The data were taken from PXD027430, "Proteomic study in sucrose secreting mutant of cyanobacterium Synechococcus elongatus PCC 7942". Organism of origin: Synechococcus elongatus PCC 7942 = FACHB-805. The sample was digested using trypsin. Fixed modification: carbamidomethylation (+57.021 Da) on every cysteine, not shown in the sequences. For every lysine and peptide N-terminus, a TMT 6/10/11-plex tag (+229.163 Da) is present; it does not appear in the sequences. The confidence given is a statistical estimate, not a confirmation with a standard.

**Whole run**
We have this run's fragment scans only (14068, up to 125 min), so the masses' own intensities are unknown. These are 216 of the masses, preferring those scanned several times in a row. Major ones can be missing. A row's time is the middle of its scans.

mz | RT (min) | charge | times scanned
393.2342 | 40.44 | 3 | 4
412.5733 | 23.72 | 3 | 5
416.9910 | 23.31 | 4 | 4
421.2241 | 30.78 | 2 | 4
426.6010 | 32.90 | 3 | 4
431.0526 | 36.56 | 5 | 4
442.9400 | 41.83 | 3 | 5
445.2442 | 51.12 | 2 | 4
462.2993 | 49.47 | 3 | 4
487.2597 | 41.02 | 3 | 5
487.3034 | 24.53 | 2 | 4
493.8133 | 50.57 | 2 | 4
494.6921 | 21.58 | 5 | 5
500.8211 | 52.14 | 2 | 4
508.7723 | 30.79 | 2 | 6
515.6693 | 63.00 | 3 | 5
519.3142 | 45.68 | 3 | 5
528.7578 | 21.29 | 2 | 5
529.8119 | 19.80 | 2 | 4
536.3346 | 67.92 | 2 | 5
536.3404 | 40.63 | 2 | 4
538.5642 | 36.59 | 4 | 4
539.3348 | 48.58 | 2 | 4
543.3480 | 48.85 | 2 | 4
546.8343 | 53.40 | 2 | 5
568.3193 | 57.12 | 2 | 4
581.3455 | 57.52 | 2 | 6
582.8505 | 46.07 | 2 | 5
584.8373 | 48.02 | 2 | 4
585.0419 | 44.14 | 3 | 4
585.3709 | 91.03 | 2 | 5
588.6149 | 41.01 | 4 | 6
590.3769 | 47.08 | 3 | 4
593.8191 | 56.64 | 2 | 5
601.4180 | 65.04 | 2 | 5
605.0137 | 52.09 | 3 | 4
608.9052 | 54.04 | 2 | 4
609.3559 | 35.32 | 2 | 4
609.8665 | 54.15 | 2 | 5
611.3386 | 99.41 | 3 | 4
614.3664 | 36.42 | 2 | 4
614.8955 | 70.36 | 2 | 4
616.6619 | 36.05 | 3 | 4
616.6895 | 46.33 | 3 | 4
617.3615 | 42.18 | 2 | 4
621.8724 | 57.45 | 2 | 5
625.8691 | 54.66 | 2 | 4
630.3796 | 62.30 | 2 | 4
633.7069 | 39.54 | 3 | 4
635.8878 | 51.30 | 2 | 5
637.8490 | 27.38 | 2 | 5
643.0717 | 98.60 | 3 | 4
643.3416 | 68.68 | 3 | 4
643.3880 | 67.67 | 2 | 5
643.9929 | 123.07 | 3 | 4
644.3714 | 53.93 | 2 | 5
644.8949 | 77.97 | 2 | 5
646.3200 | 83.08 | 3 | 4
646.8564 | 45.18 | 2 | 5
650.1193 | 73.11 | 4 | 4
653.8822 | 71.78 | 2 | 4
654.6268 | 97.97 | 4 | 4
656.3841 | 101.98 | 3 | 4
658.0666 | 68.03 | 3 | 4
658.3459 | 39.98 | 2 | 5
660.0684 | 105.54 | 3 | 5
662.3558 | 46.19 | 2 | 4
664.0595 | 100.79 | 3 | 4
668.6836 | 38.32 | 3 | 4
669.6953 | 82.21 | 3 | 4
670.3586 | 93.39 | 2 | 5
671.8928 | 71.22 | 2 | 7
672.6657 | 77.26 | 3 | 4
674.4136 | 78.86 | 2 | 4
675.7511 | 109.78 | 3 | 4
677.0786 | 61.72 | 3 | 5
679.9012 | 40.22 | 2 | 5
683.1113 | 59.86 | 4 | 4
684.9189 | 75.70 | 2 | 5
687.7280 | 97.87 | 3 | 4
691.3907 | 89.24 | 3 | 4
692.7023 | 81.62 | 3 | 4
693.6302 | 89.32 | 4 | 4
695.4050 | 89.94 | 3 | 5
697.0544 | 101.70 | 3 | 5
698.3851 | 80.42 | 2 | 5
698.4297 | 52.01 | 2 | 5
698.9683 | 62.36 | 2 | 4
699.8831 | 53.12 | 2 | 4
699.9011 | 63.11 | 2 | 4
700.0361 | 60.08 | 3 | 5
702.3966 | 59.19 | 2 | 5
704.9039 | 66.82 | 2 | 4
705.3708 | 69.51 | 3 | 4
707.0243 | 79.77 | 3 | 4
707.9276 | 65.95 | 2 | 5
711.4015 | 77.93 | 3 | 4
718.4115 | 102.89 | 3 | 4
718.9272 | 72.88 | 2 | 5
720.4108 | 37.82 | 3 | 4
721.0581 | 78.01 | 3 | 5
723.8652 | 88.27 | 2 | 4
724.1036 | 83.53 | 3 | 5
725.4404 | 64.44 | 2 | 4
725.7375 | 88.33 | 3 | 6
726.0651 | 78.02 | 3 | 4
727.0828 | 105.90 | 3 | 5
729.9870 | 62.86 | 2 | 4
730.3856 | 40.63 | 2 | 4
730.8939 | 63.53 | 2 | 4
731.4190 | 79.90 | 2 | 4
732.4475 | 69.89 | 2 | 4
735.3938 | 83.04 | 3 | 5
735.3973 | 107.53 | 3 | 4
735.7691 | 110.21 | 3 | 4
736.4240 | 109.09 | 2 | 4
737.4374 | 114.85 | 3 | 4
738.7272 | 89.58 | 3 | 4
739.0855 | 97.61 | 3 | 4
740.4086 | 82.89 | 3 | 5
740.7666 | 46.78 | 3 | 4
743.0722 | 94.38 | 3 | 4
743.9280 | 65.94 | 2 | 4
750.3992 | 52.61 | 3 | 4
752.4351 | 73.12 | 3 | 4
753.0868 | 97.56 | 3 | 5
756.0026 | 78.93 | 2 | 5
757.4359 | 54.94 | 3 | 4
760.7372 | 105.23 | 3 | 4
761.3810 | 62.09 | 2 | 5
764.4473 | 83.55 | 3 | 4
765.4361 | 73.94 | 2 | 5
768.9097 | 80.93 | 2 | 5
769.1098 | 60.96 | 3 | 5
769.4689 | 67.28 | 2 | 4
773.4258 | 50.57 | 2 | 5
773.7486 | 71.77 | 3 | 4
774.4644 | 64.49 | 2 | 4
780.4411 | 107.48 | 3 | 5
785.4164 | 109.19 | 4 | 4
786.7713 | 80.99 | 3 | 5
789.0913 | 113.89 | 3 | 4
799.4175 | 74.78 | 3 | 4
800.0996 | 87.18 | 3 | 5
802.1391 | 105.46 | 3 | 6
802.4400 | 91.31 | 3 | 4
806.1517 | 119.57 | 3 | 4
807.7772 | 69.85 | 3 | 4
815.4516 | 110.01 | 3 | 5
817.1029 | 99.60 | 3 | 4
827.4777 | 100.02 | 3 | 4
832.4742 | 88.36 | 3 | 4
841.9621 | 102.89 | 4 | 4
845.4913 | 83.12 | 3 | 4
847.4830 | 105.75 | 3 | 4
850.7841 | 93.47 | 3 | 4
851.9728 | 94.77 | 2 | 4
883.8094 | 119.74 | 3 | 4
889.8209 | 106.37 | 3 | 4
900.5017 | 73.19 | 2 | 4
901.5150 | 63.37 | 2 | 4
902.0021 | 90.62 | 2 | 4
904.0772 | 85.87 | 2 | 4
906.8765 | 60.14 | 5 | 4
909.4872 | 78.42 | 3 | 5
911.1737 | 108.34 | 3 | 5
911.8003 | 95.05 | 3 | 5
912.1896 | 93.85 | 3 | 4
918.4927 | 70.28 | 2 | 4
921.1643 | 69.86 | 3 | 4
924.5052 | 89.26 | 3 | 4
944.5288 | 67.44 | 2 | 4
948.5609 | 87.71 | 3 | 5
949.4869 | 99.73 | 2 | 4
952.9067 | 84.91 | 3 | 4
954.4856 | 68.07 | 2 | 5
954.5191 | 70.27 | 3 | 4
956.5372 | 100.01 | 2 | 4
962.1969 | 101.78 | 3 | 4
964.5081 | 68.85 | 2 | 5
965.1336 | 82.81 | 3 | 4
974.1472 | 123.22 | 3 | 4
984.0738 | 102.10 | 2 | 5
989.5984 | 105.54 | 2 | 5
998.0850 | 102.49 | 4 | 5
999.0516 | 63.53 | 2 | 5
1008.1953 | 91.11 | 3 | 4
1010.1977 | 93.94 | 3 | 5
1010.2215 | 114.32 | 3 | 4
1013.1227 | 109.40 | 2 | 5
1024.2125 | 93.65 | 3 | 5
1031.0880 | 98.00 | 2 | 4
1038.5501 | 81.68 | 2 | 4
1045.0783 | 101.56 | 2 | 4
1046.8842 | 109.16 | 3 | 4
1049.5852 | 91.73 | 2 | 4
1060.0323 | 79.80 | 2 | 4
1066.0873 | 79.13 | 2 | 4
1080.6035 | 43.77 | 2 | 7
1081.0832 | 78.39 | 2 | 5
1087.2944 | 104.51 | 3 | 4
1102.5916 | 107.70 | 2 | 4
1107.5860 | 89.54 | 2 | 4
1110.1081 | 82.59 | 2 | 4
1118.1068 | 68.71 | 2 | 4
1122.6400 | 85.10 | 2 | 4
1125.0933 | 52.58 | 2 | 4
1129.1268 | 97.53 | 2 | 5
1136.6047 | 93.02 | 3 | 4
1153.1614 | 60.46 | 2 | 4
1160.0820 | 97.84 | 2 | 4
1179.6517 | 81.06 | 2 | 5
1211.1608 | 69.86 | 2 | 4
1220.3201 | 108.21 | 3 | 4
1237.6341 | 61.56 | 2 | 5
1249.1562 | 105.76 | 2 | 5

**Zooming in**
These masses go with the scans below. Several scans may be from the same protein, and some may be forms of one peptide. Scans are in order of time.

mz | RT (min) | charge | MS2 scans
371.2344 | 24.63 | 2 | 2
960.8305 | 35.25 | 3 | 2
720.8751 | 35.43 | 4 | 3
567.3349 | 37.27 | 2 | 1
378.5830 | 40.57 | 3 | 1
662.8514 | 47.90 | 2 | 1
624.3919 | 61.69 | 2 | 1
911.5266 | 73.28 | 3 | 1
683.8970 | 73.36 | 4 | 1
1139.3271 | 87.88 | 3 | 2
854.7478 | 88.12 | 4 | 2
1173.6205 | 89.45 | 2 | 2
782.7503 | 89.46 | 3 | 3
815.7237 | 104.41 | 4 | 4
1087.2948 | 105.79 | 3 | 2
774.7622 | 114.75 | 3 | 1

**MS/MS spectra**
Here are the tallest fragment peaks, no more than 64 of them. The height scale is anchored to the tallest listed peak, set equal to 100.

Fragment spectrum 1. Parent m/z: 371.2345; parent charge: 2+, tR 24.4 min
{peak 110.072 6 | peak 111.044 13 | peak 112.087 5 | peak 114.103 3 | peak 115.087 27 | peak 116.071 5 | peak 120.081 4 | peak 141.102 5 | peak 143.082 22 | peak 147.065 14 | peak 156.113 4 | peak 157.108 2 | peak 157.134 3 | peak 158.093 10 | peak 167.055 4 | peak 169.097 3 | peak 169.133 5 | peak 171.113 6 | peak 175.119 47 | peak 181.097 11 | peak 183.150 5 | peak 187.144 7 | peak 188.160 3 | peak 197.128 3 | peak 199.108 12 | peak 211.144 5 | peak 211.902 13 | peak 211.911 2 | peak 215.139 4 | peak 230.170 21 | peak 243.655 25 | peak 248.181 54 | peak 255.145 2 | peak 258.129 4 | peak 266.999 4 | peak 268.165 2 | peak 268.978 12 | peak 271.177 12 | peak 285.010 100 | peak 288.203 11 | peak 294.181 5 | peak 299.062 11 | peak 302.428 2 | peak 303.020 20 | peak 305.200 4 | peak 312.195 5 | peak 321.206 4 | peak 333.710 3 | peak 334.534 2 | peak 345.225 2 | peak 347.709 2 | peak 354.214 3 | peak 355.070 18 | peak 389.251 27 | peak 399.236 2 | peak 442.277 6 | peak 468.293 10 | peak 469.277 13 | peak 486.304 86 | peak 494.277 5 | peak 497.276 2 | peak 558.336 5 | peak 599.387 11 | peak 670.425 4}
Fragment matches: none made
Rank 1: no confident match

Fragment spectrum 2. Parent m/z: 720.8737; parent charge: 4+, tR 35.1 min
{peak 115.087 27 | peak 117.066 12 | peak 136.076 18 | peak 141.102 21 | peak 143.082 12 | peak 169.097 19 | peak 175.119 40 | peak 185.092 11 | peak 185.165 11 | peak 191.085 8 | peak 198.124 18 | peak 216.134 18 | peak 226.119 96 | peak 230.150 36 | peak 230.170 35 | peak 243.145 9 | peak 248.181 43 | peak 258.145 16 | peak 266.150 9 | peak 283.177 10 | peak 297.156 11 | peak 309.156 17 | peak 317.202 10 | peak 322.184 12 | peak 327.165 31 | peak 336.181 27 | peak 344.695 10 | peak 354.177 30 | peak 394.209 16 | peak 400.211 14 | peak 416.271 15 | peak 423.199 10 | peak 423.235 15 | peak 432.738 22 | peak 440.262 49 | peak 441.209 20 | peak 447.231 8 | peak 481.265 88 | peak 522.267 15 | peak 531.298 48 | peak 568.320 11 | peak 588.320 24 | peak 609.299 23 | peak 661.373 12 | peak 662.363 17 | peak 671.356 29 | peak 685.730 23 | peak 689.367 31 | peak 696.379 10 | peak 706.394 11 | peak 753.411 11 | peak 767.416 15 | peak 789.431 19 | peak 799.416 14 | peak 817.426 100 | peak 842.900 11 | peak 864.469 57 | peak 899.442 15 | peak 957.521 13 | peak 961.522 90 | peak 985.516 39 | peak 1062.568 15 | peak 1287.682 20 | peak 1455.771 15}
Fragment matches: 175.119 (y1 +R); 440.262 (y4 +PPA); 568.320 (y5 +Q); 696.379 (y6 +Q); 767.416 (y7 +A); 864.469 (y8 +P); 432.738 (y8²⁺); 961.522 (y9 +P); 481.265 (y9²⁺); 1062.568 (y10 +T); 1287.682 (y12 +PQ); 1455.771 (y14 +PA); 317.202 (b1 +S); 416.271 (b2 +V); 531.298 (b3 +D); 588.320 (b4 +G); 689.367 (b5 +T); 817.426 (b6 +Q); 985.516 (b8 +PA); 423.235 (y4-NH3); 671.356 (b5-H2O); 799.416 (b6-H2O); 661.373 (a5); 789.431 (a6); 957.521 (a8); 141.102 (internal-PA-CO); 169.097 (internal-PA); 185.092 (internal-SP); 198.124 (internal-QP-CO); 226.119 (internal-QP); 266.150 (internal-PAP); 297.156 (internal-QPA); 309.156 (internal-TQP-H2O); 327.165 (internal-TQP); 354.177 (internal-PQQ); 394.209 (internal-QPAP); 441.209 (internal-PQQS); 522.267 (internal-PAPQQ); 609.299 (internal-PAPQQS); 230.170 (whole tag)
Rank 1: SVDGTQPAPQQSPAPQTPPAQQPPAR [0.99]
Protein: Uncharacterized protein SEE0036 (SEE0036, Q8KPQ8)

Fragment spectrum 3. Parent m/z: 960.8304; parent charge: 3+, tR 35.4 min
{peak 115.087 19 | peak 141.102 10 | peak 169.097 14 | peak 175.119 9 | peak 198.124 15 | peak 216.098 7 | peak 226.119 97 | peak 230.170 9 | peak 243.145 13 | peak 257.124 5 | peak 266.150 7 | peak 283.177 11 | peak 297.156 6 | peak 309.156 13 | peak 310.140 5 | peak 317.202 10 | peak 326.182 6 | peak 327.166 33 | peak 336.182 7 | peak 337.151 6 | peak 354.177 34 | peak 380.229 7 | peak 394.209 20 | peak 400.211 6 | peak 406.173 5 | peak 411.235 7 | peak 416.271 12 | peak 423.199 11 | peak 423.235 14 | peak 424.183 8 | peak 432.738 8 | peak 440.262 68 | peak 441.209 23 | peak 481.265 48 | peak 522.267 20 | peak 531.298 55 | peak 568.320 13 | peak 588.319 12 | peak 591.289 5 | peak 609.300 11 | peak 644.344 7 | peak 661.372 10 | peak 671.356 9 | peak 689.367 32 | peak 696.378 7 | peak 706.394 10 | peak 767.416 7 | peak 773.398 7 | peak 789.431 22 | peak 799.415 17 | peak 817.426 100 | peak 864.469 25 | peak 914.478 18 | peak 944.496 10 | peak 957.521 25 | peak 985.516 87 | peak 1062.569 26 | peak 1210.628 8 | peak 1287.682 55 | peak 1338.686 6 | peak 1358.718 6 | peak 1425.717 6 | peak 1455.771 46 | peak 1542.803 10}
Same neutral mass as scan 2, in a different charge state and at about the same time. The peaks in common include scan 2's y6, y7, y8, y8²⁺, y9²⁺, y10, y12 and y14.
Fragment matches: 175.119 (y1 +R); 440.262 (y4 +PPA); 568.320 (y5 +Q); 696.378 (y6 +Q); 767.416 (y7 +A); 864.469 (y8 +P); 432.738 (y8²⁺); 481.265 (y9²⁺ +P); 1062.569 (y10 +T); 1287.682 (y12 +PQ); 644.344 (y12²⁺); 1358.718 (y13 +A); 1455.771 (y14 +P); 1542.803 (y15 +S); 317.202 (b1 +S); 416.271 (b2 +V); 531.298 (b3 +D); 588.319 (b4 +G); 689.367 (b5 +T); 817.426 (b6 +Q); 914.478 (b7 +P); 985.516 (b8 +A); 1210.628 (b10 +PQ); 1338.686 (b11 +Q); 1425.717 (b12 +S); 326.182 (y3-NH3); 423.235 (y4-NH3); 944.496 (y9-NH3); 671.356 (b5-H2O); 799.415 (b6-H2O); 661.372 (a5); 789.431 (a6); 957.521 (a8); 141.102 (internal-PA-CO); 169.097 (internal-PA); 198.124 (internal-QP-CO); 216.098 (internal-QS); 226.119 (internal-QP); 257.124 (internal-QQ); 266.150 (internal-PAP); 297.156 (internal-QPA); 309.156 (internal-TQP-H2O); 327.166 (internal-TQP); 354.177 (internal-PQQ); 394.209 (internal-QPAP); 441.209 (internal-PQQS); 522.267 (internal-PAPQQ); 609.300 (internal-PAPQQS); 230.170 (whole tag)
Rank 1: SVDGTQPAPQQSPAPQTPPAQQPPAR [0.99]
Protein: Uncharacterized protein SEE0036 (SEE0036, Q8KPQ8)

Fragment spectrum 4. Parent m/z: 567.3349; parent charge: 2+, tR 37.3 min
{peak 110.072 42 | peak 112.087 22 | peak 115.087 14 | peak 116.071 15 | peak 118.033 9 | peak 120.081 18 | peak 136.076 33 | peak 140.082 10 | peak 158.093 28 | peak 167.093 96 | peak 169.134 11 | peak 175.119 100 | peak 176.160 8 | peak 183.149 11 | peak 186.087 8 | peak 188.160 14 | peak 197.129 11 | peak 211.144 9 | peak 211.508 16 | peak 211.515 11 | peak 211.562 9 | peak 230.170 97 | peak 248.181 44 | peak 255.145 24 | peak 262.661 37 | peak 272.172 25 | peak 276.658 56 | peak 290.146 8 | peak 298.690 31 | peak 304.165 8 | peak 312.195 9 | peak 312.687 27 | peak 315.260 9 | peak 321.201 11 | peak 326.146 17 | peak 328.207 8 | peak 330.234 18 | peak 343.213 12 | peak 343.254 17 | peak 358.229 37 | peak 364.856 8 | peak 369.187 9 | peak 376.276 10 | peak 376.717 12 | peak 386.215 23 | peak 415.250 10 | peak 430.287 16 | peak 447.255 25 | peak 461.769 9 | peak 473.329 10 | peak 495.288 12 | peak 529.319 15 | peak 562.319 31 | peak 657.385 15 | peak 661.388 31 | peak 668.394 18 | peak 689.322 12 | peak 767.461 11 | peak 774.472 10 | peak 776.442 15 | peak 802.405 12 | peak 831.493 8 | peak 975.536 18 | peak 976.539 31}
Fragment matches: 175.119 (y1 +R); 776.442 (y7); 358.229 (b1 +Q); 415.250 (b2 +G); 562.319 (b3 +F); 661.388 (b4 +V); 774.472 (b5 +L); 831.493 (b6 +G); 158.093 (y1-NH3); 330.234 (a1); 304.165 (internal-GFV); 112.087 (R-NH3 immonium); 120.081 (F immonium); 230.170 (whole tag)
Rank 1: QGFVLGQR [0.99]
Protein: Photosystem II assembly protein Ycf48 (ycf48, Q31P11)

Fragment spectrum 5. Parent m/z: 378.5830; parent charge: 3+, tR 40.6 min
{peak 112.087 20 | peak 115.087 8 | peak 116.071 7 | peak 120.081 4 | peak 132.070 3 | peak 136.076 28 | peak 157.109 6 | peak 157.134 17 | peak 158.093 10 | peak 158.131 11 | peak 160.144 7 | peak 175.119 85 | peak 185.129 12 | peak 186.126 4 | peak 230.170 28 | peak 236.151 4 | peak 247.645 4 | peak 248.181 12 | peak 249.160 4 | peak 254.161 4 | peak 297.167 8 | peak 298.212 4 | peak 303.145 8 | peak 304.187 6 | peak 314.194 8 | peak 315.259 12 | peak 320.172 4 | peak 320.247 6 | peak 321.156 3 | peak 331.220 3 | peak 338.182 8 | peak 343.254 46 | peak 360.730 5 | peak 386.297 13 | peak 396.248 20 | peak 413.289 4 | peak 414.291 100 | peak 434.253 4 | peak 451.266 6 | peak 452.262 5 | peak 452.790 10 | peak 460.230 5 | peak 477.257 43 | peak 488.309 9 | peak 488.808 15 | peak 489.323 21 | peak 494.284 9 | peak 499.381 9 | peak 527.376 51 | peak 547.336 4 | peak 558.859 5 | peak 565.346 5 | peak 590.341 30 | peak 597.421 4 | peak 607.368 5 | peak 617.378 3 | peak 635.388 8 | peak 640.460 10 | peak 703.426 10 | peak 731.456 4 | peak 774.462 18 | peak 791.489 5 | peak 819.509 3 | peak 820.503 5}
Fragment matches: 175.119 (y1 +R); 331.220 (y2 +R); 494.284 (y3 +Y); 247.645 (y3²⁺); 607.368 (y4 +L); 304.187 (y4²⁺); 360.730 (y5²⁺ +L); 791.489 (y6 +A); 396.248 (y6²⁺); 343.254 (b1 +L); 414.291 (b2 +A); 527.376 (b3 +L); 640.460 (b4 +L); 157.109 (y1-H2O); 158.093 (y1-NH3); 314.194 (y2-NH3); 477.257 (y3-NH3); 590.341 (y4-NH3); 703.426 (y5-NH3); 774.462 (y6-NH3); 315.259 (a1); 386.297 (a2); 499.381 (a3); 157.134 (internal-AL-CO); 185.129 (internal-AL); 298.212 (internal-ALL); 320.172 (internal-YR); 112.087 (R-NH3 immonium); 136.076 (Y immonium); 230.170 (whole tag)
Rank 1: LALLYRR [0.95]
Protein: Uncharacterized protein SEE0036 (SEE0036, Q8KPQ8)

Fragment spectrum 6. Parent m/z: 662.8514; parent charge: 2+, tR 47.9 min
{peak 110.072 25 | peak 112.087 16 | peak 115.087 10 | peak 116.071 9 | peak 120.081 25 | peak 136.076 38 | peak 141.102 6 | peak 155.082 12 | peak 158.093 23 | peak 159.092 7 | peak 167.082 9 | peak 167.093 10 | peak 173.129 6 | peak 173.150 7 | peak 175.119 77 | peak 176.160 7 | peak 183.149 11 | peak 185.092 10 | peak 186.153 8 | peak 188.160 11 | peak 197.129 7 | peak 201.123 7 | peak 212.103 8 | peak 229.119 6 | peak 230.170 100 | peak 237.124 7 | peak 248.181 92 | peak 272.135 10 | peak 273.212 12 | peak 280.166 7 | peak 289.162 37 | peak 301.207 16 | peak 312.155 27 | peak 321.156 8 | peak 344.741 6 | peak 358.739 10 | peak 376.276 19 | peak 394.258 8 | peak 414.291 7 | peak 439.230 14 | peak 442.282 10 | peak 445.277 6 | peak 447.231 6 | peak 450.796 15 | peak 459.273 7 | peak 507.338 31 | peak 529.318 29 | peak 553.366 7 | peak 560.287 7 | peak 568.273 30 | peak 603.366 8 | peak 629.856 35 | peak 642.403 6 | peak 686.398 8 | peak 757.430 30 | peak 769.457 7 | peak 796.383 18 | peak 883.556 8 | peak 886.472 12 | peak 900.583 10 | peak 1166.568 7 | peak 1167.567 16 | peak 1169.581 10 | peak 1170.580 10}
Fragment matches: 175.119 (y1 +R); 439.230 (y3 +TY); 568.273 (y4 +E); 796.383 (y6 +LD); 301.207 (b1 +A); 414.291 (b2 +L); 529.318 (b3 +D); 642.403 (b4 +L); 757.430 (b5 +D); 886.472 (b6 +E); 158.093 (y1-NH3); 321.156 (y2-NH3); 273.212 (a1); 112.087 (R-NH3 immonium); 136.076 (Y immonium); 230.170 (whole tag)
Rank 1: ALDLDETYR [0.99]
Protein: Photosystem II assembly protein Ycf48 (ycf48, Q31P11)

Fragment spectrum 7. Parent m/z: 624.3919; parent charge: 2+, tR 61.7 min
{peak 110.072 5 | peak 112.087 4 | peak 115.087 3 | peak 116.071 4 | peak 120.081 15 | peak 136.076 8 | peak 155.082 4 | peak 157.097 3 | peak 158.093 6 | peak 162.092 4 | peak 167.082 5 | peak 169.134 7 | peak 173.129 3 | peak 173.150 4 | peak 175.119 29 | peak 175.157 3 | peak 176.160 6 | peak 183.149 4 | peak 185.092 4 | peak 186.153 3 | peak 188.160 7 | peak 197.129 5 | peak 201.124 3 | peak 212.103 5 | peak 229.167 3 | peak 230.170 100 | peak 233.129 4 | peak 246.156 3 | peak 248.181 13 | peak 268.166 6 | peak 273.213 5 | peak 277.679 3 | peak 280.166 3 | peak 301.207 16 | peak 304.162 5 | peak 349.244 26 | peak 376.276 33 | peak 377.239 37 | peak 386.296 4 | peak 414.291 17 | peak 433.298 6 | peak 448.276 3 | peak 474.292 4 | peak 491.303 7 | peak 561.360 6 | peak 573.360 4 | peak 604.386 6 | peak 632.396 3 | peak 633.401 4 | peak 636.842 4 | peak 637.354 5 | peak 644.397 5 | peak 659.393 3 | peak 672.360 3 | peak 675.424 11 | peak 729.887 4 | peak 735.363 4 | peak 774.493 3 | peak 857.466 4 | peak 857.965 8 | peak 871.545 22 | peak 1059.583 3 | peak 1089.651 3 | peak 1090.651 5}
Fragment matches: 376.276 (y1 +K); 491.303 (y2 +D); 604.386 (y3 +L); 675.424 (y4 +A); 774.493 (y5 +V); 871.545 (y6 +P); 377.239 (b1 +F); 474.292 (b2 +P); 573.360 (b3 +V); 644.397 (b4 +A); 349.244 (a1); 268.166 (internal-PVA); 120.081 (F immonium); 230.170 (whole tag)
Rank 1: FPVALDK [0.99]
Protein: Uncharacterized protein SEE0036 (SEE0036, Q8KPQ8)

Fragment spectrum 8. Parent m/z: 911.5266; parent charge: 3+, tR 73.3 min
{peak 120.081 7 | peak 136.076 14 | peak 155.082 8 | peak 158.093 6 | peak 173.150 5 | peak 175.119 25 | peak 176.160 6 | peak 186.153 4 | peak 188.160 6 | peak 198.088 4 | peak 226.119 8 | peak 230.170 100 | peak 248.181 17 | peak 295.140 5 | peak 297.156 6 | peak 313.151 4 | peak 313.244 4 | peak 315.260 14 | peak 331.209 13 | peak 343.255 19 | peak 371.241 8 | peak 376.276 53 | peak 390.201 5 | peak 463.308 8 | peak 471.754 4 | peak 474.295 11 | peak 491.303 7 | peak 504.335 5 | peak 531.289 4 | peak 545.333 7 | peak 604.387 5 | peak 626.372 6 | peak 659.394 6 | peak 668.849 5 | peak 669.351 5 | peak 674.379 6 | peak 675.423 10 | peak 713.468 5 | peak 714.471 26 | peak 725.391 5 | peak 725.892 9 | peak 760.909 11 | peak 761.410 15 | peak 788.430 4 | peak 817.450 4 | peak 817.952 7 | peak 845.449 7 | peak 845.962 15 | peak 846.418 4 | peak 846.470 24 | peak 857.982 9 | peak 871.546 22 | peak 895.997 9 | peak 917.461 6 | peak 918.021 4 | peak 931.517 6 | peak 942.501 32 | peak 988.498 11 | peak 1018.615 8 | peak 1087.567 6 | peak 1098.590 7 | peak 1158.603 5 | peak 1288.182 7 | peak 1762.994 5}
Against scan 7, the neutral mass is about 1484.79 Da heavier. Shared peaks include scan 7's y1, y2, y3, y4 and y6.
Fragment matches: 376.276 (y1 +K); 491.303 (y2 +D); 604.387 (y3 +L); 675.423 (y4 +A); 871.546 (y6 +PV); 1018.615 (y7 +F); 343.255 (b1 +I); 474.295 (b2 +M); 545.333 (b3 +A); 674.379 (b4 +E); 846.418 (b6 +GD); 917.461 (b7 +A); 988.498 (b8 +A); 1087.567 (b9 +V); 1158.603 (b10 +A); 857.982 (b13²⁺ +AQK); 931.517 (b14²⁺ +F); 315.260 (a1); 120.081 (F immonium); 230.170 (whole tag)
Rank 1: IMAEGDAAVAAQKFPVALDK [0.99]
Protein: Uncharacterized protein SEE0036 (SEE0036, Q8KPQ8)
Probably co-isolated: CLNGLRETYLALGVPGASVAEGVR, charge 3, m/z 911.16; its peaks: 175.119 (y1); 331.209 (y3); 531.289 (y5); 788.430 (y8); 845.449 (y9); 942.501 (y10); 1098.590 (y12)

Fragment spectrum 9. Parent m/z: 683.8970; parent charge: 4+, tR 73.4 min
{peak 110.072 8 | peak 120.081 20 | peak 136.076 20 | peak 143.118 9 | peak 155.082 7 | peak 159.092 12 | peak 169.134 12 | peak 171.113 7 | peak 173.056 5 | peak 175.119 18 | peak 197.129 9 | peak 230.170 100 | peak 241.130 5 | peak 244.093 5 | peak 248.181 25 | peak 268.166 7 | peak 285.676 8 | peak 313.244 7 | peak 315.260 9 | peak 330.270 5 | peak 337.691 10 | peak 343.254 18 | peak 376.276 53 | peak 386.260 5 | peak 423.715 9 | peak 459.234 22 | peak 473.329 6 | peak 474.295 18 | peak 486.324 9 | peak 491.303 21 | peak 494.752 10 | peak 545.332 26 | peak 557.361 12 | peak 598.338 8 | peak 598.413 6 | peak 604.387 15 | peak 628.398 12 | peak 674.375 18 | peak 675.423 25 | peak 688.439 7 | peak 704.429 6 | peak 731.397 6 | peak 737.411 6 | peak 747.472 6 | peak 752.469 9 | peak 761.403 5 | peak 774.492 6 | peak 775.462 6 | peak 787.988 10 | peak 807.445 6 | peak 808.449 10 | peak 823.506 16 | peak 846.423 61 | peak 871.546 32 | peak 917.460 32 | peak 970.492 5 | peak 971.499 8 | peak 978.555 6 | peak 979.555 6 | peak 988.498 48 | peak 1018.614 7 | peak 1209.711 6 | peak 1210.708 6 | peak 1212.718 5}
Same neutral mass as scan 8, at another charge and at about the same time. Recurring here: that scan's b7, b8, y1, y2, y3, y4, y6 and y7.
Fragment matches: 376.276 (y1 +K); 491.303 (y2 +D); 604.387 (y3 +L); 675.423 (y4 +A); 774.492 (y5 +V); 871.546 (y6 +P); 1018.614 (y7 +F); 688.439 (y8²⁺ +K); 752.469 (y9²⁺ +Q); 787.988 (y10²⁺ +A); 823.506 (y11²⁺ +A); 598.338 (y19⁴⁺); 343.254 (b1 +I); 474.295 (b2 +M); 545.332 (b3 +A); 674.375 (b4 +E); 731.397 (b5 +G); 846.423 (b6 +D); 917.460 (b7 +A); 988.498 (b8 +A); 970.492 (b8-H2O); 315.260 (a1); 143.118 (internal-AV-CO); 169.134 (internal-PV-CO); 171.113 (internal-AV); 173.056 (internal-GD); 197.129 (internal-PV); 244.093 (internal-GDA); 268.166 (internal-PVA); 486.324 (internal-QK); 557.361 (internal-AQK); 628.398 (internal-AAQK); 704.429 (internal-AQKF); 120.081 (F immonium); 230.170 (whole tag)
Rank 1: IMAEGDAAVAAQKFPVALDK [0.99]
Protein: Uncharacterized protein SEE0036 (SEE0036, Q8KPQ8)

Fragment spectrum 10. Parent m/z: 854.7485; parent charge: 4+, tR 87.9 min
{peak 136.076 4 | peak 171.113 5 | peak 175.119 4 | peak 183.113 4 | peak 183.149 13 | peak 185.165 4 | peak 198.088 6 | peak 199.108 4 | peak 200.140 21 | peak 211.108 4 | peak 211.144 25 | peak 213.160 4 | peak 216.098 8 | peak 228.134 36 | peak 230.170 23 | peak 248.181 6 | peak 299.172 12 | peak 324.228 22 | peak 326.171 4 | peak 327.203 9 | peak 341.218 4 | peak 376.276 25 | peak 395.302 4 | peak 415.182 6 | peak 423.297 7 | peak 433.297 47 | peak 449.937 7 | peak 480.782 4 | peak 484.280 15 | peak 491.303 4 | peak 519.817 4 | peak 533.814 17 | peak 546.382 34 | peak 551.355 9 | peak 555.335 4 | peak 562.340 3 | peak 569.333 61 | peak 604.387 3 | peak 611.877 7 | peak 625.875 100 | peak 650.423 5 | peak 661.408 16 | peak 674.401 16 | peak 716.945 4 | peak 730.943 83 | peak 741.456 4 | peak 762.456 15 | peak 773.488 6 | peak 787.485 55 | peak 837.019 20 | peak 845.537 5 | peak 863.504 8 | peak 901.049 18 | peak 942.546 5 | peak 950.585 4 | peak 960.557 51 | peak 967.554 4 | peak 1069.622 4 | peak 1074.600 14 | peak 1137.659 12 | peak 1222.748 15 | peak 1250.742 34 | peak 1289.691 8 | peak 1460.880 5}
Fragment matches: 376.276 (y1 +K); 433.297 (y2 +G); 546.382 (y3 +L); 661.408 (y4 +D); 762.456 (y5 +T); 863.504 (y6 +T); 960.557 (y7 +P); 480.782 (y7²⁺); 1074.600 (y8 +N); 1289.691 (y10 +SQ); 741.456 (b4); 967.554 (b6 +PE); 484.280 (b6²⁺); 533.814 (b7²⁺ +V); 1137.659 (b8 +A); 569.333 (b8²⁺); 1250.742 (b9 +I); 625.875 (b9²⁺); 674.401 (b10²⁺ +P); 1460.880 (b11 +L); 730.943 (b11²⁺); 787.485 (b12²⁺ +L); 837.019 (b13²⁺ +V); 901.049 (b14²⁺ +Q); 950.585 (b15²⁺ +V); 942.546 (y7-H2O); 1222.748 (a9); 171.113 (internal-VA); 183.149 (internal-IP-CO); 185.165 (internal-LV-CO); 198.088 (internal-QS-H2O); 199.108 (internal-PT); 200.140 (internal-LN-CO); 211.144 (internal-IP); 213.160 (internal-LV); 216.098 (internal-QS); 228.134 (internal-LN); 324.228 (internal-IPL); 326.171 (internal-PEV); 327.203 (internal-VQV); 341.218 (internal-LVQ); 415.182 (internal-PTTD); 423.297 (internal-PLLV); 551.355 (internal-PLLVQ); 650.423 (internal-PLLVQV); 230.170 (whole tag)
Rank 1: RLNQPEVAIPLLVQVVQSQNPTTDLGK [0.99]
Protein: Uncharacterized protein SEE0036 (SEE0036, Q8KPQ8)

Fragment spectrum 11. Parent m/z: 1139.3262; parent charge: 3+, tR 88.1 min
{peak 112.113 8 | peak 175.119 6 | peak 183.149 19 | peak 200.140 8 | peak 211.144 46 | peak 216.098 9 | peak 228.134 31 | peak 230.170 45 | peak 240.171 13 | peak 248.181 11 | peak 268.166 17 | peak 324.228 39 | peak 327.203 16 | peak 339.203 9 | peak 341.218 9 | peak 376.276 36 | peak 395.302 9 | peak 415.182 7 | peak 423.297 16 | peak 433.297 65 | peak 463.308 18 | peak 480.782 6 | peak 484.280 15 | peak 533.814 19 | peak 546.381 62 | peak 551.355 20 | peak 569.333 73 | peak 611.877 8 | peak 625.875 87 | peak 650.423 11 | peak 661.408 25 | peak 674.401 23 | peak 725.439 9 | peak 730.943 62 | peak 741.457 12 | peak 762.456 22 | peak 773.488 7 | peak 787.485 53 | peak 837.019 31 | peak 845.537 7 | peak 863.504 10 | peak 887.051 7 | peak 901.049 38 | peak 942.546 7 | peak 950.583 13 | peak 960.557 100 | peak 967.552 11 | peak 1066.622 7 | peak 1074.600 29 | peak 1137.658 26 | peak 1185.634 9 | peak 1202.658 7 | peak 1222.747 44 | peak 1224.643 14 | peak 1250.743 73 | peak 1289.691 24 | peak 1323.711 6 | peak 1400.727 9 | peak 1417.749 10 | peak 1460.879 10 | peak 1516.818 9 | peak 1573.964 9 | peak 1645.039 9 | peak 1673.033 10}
Same neutral mass as scan 10, at another charge and at about the same time. Recurring here: that scan's y3, y4, y5, y6, y7, y7²⁺, y8 and y10.
Fragment matches: 376.276 (y1 +K); 433.297 (y2 +G); 546.381 (y3 +L); 661.408 (y4 +D); 762.456 (y5 +T); 863.504 (y6 +T); 960.557 (y7 +P); 480.782 (y7²⁺); 1074.600 (y8 +N); 1202.658 (y9 +Q); 1289.691 (y10 +S); 1417.749 (y11 +Q); 1516.818 (y12 +V); 741.457 (b4); 967.552 (b6 +PE); 484.280 (b6²⁺); 1066.622 (b7 +V); 533.814 (b7²⁺); 1137.658 (b8 +A); 569.333 (b8²⁺); 1250.743 (b9 +I); 625.875 (b9²⁺); 674.401 (b10²⁺ +P); 1460.879 (b11 +L); 730.943 (b11²⁺); 1573.964 (b12 +L); 787.485 (b12²⁺); 1673.033 (b13 +V); 837.019 (b13²⁺); 901.049 (b14²⁺ +Q); 950.583 (b15²⁺ +V); 942.546 (y7-H2O); 1185.634 (y9-NH3); 1400.727 (y11-NH3); 1222.747 (a9); 1645.039 (a13); 183.149 (internal-IP-CO); 200.140 (internal-LN-CO); 211.144 (internal-IP); 216.098 (internal-QS); 228.134 (internal-LN); 324.228 (internal-IPL); 327.203 (internal-VQV); 341.218 (internal-LVQ); 415.182 (internal-PTTD); 423.297 (internal-PLLV); 551.355 (internal-PLLVQ); 650.423 (internal-PLLVQV); 230.170 (whole tag)
Rank 1: RLNQPEVAIPLLVQVVQSQNPTTDLGK [0.99]
Protein: Uncharacterized protein SEE0036 (SEE0036, Q8KPQ8)

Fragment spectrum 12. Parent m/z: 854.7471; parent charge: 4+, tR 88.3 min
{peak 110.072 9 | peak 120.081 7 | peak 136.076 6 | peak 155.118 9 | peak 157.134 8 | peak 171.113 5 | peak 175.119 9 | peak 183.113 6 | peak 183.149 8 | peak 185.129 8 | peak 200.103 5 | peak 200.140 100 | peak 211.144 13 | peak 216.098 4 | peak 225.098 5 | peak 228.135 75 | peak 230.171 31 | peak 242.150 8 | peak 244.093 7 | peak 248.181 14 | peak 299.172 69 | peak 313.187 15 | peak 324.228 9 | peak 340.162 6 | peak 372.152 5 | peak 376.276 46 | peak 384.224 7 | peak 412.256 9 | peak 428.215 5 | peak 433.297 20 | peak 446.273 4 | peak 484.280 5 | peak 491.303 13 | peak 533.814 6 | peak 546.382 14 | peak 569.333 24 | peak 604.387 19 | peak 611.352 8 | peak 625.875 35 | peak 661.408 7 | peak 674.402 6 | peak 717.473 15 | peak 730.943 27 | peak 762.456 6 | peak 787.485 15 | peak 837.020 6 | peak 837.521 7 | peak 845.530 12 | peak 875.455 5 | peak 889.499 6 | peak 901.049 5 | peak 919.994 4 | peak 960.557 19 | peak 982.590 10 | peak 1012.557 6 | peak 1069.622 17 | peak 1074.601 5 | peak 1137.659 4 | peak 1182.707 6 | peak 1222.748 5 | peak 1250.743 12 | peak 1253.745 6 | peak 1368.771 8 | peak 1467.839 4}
The same neutral mass as scan 11, at another charge and at about the same time. Recurring here: that scan's b14²⁺, y1, y2, y3, y4, y5, y7 and y8.
Fragment matches: 376.276 (y1 +K); 433.297 (y2 +G); 546.382 (y3 +L); 661.408 (y4 +D); 762.456 (y5 +T); 960.557 (y7 +PT); 1074.601 (y8 +N); 484.280 (b6²⁺); 533.814 (b7²⁺ +V); 1137.659 (b8 +A); 569.333 (b8²⁺); 1250.743 (b9 +I); 625.875 (b9²⁺); 674.402 (b10²⁺ +P); 730.943 (b11²⁺ +L); 787.485 (b12²⁺ +L); 837.020 (b13²⁺ +V); 901.049 (b14²⁺ +Q); 1222.748 (a9); 324.228 (internal-IPL); 340.162 (internal-NQP); 230.171 (whole tag); 837.521 (b13²⁺ M+1)
Rank 1: RLNQPEVAIPLLVQVVQSQNPTTDLGK [0.99]
Protein: Uncharacterized protein SEE0036 (SEE0036, Q8KPQ8)

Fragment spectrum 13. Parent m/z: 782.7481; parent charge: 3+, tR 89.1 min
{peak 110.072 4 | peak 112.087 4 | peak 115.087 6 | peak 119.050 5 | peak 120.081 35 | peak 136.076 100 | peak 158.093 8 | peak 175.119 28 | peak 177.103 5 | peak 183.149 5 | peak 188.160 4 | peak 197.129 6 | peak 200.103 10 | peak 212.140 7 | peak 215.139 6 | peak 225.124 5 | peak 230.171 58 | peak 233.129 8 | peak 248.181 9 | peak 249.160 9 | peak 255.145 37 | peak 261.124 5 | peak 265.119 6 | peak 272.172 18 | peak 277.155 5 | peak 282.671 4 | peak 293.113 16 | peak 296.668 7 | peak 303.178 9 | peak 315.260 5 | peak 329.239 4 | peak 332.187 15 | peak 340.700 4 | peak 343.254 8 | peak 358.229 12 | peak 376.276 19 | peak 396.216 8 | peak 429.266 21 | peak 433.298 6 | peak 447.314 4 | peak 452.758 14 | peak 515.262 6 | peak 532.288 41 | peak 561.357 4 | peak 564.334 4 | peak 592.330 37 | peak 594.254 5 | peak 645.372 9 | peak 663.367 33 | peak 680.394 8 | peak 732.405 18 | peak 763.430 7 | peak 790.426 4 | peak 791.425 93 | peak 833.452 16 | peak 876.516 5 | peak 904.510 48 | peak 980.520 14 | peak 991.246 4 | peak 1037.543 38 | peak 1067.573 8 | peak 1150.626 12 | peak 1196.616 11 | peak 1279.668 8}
Fragment matches: 175.119 (y1 +R); 272.172 (y2 +P); 532.288 (y4 +PY); 645.372 (y5 +L); 732.405 (y6 +S); 833.452 (y7 +T); 980.520 (y8 +F); 1037.543 (y9 +G); 1150.626 (y10 +L); 1279.668 (y11 +E); 358.229 (b1 +Q); 429.266 (b2 +A); 592.330 (b3 +Y); 663.367 (b4 +A); 791.425 (b5 +Q); 904.510 (b6 +L); 1067.573 (b7 +Y); 1196.616 (b8 +E); 158.093 (y1-NH3); 255.145 (y2-NH3); 515.262 (y4-NH3); 564.334 (a3); 763.430 (a5); 876.516 (a6); 200.103 (internal-AQ); 233.129 (internal-PY-CO); 249.160 (internal-LY-CO); 261.124 (internal-PY); 265.119 (internal-YE-CO); 277.155 (internal-LY); 293.113 (internal-YE); 112.087 (R-NH3 immonium); 120.081 (F immonium); 136.076 (Y immonium); 230.171 (whole tag)
Rank 1: QAYAQLYELGFTSLPYPR [0.99]
Protein: Uncharacterized protein SEE0036 (SEE0036, Q8KPQ8)

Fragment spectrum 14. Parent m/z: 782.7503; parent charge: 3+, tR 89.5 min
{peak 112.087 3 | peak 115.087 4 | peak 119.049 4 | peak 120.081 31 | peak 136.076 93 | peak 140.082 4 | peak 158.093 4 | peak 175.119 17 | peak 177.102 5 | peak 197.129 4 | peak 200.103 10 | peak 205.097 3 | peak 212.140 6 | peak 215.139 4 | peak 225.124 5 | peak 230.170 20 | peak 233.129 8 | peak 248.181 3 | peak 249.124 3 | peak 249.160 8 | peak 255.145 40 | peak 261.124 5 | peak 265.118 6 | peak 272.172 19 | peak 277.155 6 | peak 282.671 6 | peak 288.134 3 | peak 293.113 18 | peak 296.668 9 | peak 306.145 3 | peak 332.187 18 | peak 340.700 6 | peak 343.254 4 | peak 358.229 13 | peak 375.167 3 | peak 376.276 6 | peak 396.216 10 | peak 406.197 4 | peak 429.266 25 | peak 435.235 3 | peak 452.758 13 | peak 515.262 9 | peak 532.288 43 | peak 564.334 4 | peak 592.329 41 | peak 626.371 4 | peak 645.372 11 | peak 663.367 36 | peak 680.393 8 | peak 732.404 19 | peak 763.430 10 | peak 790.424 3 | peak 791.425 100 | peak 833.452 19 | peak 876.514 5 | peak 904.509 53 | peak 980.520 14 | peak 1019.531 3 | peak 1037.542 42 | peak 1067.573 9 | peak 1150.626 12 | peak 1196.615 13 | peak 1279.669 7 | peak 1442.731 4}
The same precursor as scan 13 and at about the same time. The peaks in common include scan 13's y4, y5, y6, y7, y8, y9, y10 and y11.
Fragment matches: 175.119 (y1 +R); 272.172 (y2 +P); 435.235 (y3 +Y); 532.288 (y4 +P); 645.372 (y5 +L); 732.404 (y6 +S); 833.452 (y7 +T); 980.520 (y8 +F); 1037.542 (y9 +G); 1150.626 (y10 +L); 1279.669 (y11 +E); 1442.731 (y12 +Y); 358.229 (b1 +Q); 429.266 (b2 +A); 592.329 (b3 +Y); 663.367 (b4 +A); 791.425 (b5 +Q); 904.509 (b6 +L); 1067.573 (b7 +Y); 1196.615 (b8 +E); 158.093 (y1-NH3); 255.145 (y2-NH3); 515.262 (y4-NH3); 1019.531 (y9-H2O); 564.334 (a3); 763.430 (a5); 876.514 (a6); 177.102 (internal-GF-CO); 200.103 (internal-AQ); 205.097 (internal-GF); 233.129 (internal-PY-CO); 249.124 (internal-FT); 249.160 (internal-LY-CO); 261.124 (internal-PY); 265.118 (internal-YE-CO); 277.155 (internal-LY); 293.113 (internal-YE); 306.145 (internal-AYA); 406.197 (internal-LYE); 112.087 (R-NH3 immonium); 120.081 (F immonium); 136.076 (Y immonium); 230.170 (whole tag)
Rank 1: QAYAQLYELGFTSLPYPR [0.99]
Protein: Uncharacterized protein SEE0036 (SEE0036, Q8KPQ8)

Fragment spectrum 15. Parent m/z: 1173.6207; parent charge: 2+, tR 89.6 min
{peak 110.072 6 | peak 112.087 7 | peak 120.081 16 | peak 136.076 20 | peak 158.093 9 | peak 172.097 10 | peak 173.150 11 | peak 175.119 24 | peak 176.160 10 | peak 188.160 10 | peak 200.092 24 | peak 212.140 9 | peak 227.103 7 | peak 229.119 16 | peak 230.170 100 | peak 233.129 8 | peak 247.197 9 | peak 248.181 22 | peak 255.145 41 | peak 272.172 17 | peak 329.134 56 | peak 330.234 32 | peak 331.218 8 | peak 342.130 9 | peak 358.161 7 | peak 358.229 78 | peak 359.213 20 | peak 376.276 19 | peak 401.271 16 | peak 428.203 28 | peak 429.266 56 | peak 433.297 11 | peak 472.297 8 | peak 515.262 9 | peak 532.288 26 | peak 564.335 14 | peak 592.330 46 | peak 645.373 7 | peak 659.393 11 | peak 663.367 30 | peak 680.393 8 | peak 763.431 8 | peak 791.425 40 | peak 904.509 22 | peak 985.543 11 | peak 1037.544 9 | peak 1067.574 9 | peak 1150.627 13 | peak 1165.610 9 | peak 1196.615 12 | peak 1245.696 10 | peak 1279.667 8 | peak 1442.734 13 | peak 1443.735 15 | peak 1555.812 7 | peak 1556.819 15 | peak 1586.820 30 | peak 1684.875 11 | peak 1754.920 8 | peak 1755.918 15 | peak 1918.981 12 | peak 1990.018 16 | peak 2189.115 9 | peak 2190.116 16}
Same neutral mass as scan 14, in a different charge state and at about the same time. The peaks in common include scan 14's y1, y2, y4, y5, y9, y10, y11 and y12.
Fragment matches: 175.119 (y1 +R); 272.172 (y2 +P); 532.288 (y4 +PY); 645.373 (y5 +L); 1037.544 (y9); 1150.627 (y10 +L); 1279.667 (y11 +E); 1442.734 (y12 +Y); 1555.812 (y13 +L); 1754.920 (y15 +AQ); 358.229 (b1 +Q); 429.266 (b2 +A); 592.330 (b3 +Y); 663.367 (b4 +A); 791.425 (b5 +Q); 904.509 (b6 +L); 1067.574 (b7 +Y); 1196.615 (b8 +E); 158.093 (y1-NH3); 255.145 (y2-NH3); 515.262 (y4-NH3); 330.234 (a1); 401.271 (a2); 564.335 (a3); 763.431 (a5); 112.087 (R-NH3 immonium); 120.081 (F immonium); 136.076 (Y immonium); 230.170 (whole tag); 1443.735 (y12 M+1); 1755.918 (y15 M+1)
Rank 1: QAYAQLYELGFTSLPYPR [0.99]
Protein: Uncharacterized protein SEE0036 (SEE0036, Q8KPQ8)

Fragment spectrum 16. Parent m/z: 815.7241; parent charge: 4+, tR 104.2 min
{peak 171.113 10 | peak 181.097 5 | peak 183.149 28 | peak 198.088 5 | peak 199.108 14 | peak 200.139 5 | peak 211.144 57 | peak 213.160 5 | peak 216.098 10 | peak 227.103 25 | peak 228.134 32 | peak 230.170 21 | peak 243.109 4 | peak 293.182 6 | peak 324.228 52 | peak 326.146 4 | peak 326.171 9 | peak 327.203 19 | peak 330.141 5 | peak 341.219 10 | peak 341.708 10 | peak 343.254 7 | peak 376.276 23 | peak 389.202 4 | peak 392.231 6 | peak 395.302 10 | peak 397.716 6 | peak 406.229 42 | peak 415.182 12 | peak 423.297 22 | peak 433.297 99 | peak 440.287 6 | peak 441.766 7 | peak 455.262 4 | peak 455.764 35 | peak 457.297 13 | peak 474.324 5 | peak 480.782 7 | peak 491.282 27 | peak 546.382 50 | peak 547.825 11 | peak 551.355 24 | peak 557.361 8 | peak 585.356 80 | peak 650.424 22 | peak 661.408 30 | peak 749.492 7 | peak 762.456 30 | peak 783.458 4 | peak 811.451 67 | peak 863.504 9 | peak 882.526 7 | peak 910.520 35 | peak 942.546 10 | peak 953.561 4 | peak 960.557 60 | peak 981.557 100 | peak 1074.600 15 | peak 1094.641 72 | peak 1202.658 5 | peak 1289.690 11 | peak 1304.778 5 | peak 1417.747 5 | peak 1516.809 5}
Compared with scan 11, this peptide measures about 156.09 Da lighter. Shared peaks include scan 11's y6, y7, y7²⁺, y8, y9, y10, y11 and y12. Shifted by that mass: that scan's b4 to 585.356 (b3 here), b6 to 811.451 (b5 here), b7 to 910.520 (b6 here), b8 to 981.557 (b7 here), b9 to 1094.641 (b8 here).
Fragment matches: 376.276 (y1 +K); 433.297 (y2 +G); 546.382 (y3 +L); 661.408 (y4 +D); 762.456 (y5 +T); 863.504 (y6 +T); 960.557 (y7 +P); 480.782 (y7²⁺); 1074.600 (y8 +N); 1202.658 (y9 +Q); 1289.690 (y10 +S); 1417.747 (y11 +Q); 1516.809 (y12 +V); 343.254 (b1 +L); 457.297 (b2 +N); 585.356 (b3 +Q); 811.451 (b5 +PE); 910.520 (b6 +V); 981.557 (b7 +A); 1094.641 (b8 +I); 1304.778 (b10 +PL); 942.546 (y7-H2O); 557.361 (a3); 783.458 (a5); 882.526 (a6); 953.561 (a7); 171.113 (internal-VA); 181.097 (internal-PT-H2O); 183.149 (internal-IP-CO); 198.088 (internal-QS-H2O); 199.108 (internal-PT); 200.139 (internal-VQ-CO); 211.144 (internal-IP); 213.160 (internal-LV); 216.098 (internal-QS); 227.103 (internal-PE); 228.134 (internal-VQ); 243.109 (internal-NQ); 324.228 (internal-IPL); 326.171 (internal-PEV); 327.203 (internal-VQV); 330.141 (internal-SQN); 341.219 (internal-LVQ); 415.182 (internal-PTTD); 423.297 (internal-PLLV); 440.287 (internal-LVQV); 455.262 (internal-QVVQ); 551.355 (internal-PLLVQ); 650.424 (internal-PLLVQV); 230.170 (whole tag)
Rank 1: LNQPEVAIPLLVQVVQSQNPTTDLGK [0.99]
Protein: Uncharacterized protein SEE0036 (SEE0036, Q8KPQ8)

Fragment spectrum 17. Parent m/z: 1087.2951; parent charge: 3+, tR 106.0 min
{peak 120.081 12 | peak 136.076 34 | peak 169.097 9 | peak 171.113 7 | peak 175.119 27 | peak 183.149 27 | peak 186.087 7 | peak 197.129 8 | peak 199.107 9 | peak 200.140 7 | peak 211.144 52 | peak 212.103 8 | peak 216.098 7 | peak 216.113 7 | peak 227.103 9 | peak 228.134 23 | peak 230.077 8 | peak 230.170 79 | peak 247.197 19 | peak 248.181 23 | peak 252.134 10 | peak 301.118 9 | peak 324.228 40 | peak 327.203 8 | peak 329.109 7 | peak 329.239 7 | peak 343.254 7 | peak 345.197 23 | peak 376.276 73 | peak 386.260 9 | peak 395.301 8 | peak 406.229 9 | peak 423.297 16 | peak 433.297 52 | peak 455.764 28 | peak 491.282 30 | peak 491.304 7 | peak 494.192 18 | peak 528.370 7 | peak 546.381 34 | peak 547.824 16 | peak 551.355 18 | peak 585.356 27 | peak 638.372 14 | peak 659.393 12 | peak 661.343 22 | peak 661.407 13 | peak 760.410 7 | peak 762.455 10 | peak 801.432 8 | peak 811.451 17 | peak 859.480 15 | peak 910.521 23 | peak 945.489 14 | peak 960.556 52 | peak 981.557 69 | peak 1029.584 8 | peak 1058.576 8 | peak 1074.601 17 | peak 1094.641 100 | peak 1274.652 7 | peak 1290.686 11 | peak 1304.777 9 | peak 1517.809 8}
Same neutral mass as scan 16, in a different charge state, but 2 min later. The peaks in common include scan 16's b10, y1, y2, y3, y4, y5, y7 and y8.
Fragment matches: 376.276 (y1 +K); 433.297 (y2 +G); 546.381 (y3 +L); 661.407 (y4 +D); 762.455 (y5 +T); 960.556 (y7 +PT); 1074.601 (y8 +N); 343.254 (b1 +L); 585.356 (b3 +NQ); 811.451 (b5 +PE); 910.521 (b6 +V); 981.557 (b7 +A); 1094.641 (b8 +I); 1304.777 (b10 +PL); 528.370 (y3-H2O); 324.228 (internal-IPL); 327.203 (internal-VQV); 423.297 (internal-PLLV); 551.355 (internal-PLLVQ); 230.170 (whole tag)
Rank 1: LNQPEVAIPLLVQVVQSQNPTTDLGK [0.99]
Protein: Uncharacterized protein SEE0036 (SEE0036, Q8KPQ8)

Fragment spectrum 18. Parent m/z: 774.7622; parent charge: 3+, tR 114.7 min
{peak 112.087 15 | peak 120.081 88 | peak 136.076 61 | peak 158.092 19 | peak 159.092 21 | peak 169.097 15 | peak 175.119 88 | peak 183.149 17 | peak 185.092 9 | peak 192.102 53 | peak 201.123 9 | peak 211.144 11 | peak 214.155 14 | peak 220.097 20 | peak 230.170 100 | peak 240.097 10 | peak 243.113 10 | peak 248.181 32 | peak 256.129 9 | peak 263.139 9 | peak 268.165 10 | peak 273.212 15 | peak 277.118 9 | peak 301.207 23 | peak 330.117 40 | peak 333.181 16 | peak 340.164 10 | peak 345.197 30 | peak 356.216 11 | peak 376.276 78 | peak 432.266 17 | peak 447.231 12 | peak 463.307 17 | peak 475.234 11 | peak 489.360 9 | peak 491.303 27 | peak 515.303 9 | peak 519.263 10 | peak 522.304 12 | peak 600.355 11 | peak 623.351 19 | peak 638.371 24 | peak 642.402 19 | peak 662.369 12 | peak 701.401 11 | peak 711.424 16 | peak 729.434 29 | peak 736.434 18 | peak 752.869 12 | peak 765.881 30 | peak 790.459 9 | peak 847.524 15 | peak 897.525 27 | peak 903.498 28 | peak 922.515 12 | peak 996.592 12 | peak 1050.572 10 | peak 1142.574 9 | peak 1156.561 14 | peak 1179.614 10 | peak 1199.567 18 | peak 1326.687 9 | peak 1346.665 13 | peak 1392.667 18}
Fragment matches: 175.119 (y1 +R); 522.304 (y4 +AYL); 623.351 (y5 +T); 736.434 (y6 +L); 922.515 (y7 +W); 1050.572 (y8 +Q); 1179.614 (y9 +E); 1326.687 (y10 +F); 432.266 (b2 +TT); 642.402 (b4 +PI); 729.434 (b5 +S); 897.525 (b7 +PA); 996.592 (b8 +V); 158.092 (y1-NH3); 711.424 (b5-H2O); 256.129 (internal-SPA); 268.165 (internal-PAV); 112.087 (R-NH3 immonium); 120.081 (F immonium); 136.076 (Y immonium); 159.092 (W immonium); 230.170 (whole tag)
Rank 1: TTPISPAVFEQWLTAYLR [0.99]
Protein: Co-chaperone DjlA N-terminal domain-containing protein (Synpcc7942_1506, Q31N33)

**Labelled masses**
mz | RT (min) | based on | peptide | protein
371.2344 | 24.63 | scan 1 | unknown | -
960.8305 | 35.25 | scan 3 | SVDGTQPAPQQSPAPQTPPAQQPPAR | Uncharacterized protein SEE0036 (Q8KPQ8)
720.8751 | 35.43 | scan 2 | SVDGTQPAPQQSPAPQTPPAQQPPAR | Uncharacterized protein SEE0036 (Q8KPQ8)
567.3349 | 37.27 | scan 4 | QGFVLGQR | ycf48
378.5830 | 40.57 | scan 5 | LALLYRR | Uncharacterized protein SEE0036 (Q8KPQ8)
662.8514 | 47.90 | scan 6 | ALDLDETYR | ycf48
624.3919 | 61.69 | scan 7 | FPVALDK | Uncharacterized protein SEE0036 (Q8KPQ8)
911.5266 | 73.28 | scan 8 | IMAEGDAAVAAQKFPVALDK | Uncharacterized protein SEE0036 (Q8KPQ8)
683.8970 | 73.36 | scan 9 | IMAEGDAAVAAQKFPVALDK | Uncharacterized protein SEE0036 (Q8KPQ8)
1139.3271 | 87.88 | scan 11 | RLNQPEVAIPLLVQVVQSQNPTTDLGK | Uncharacterized protein SEE0036 (Q8KPQ8)
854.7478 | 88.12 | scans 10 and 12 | RLNQPEVAIPLLVQVVQSQNPTTDLGK | Uncharacterized protein SEE0036 (Q8KPQ8)
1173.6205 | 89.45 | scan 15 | QAYAQLYELGFTSLPYPR | Uncharacterized protein SEE0036 (Q8KPQ8)
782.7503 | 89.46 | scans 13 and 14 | QAYAQLYELGFTSLPYPR | Uncharacterized protein SEE0036 (Q8KPQ8)
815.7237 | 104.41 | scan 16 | LNQPEVAIPLLVQVVQSQNPTTDLGK | Uncharacterized protein SEE0036 (Q8KPQ8)
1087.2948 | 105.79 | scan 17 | LNQPEVAIPLLVQVVQSQNPTTDLGK | Uncharacterized protein SEE0036 (Q8KPQ8)
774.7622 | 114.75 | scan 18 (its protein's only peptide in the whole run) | TTPISPAVFEQWLTAYLR | Co-chaperone DjlA N-terminal domain-containing protein (Q31N33) (rests on one peptide)

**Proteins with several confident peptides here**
- Scans 2, 3, 5, 7, 8, 9, 10, 11, 12, 13, 14, 15, 16 and 17: 7 peptides of Uncharacterized protein SEE0036 (SEE0036, Q8KPQ8). These scans cover residues 101-120 and 171-247 of its 247 residues.
- Scans 4 and 6: 2 peptides of Photosystem II assembly protein Ycf48 (ycf48, Q31P11). These scans cover residues 88-96 and 330-337 of its 349 residues.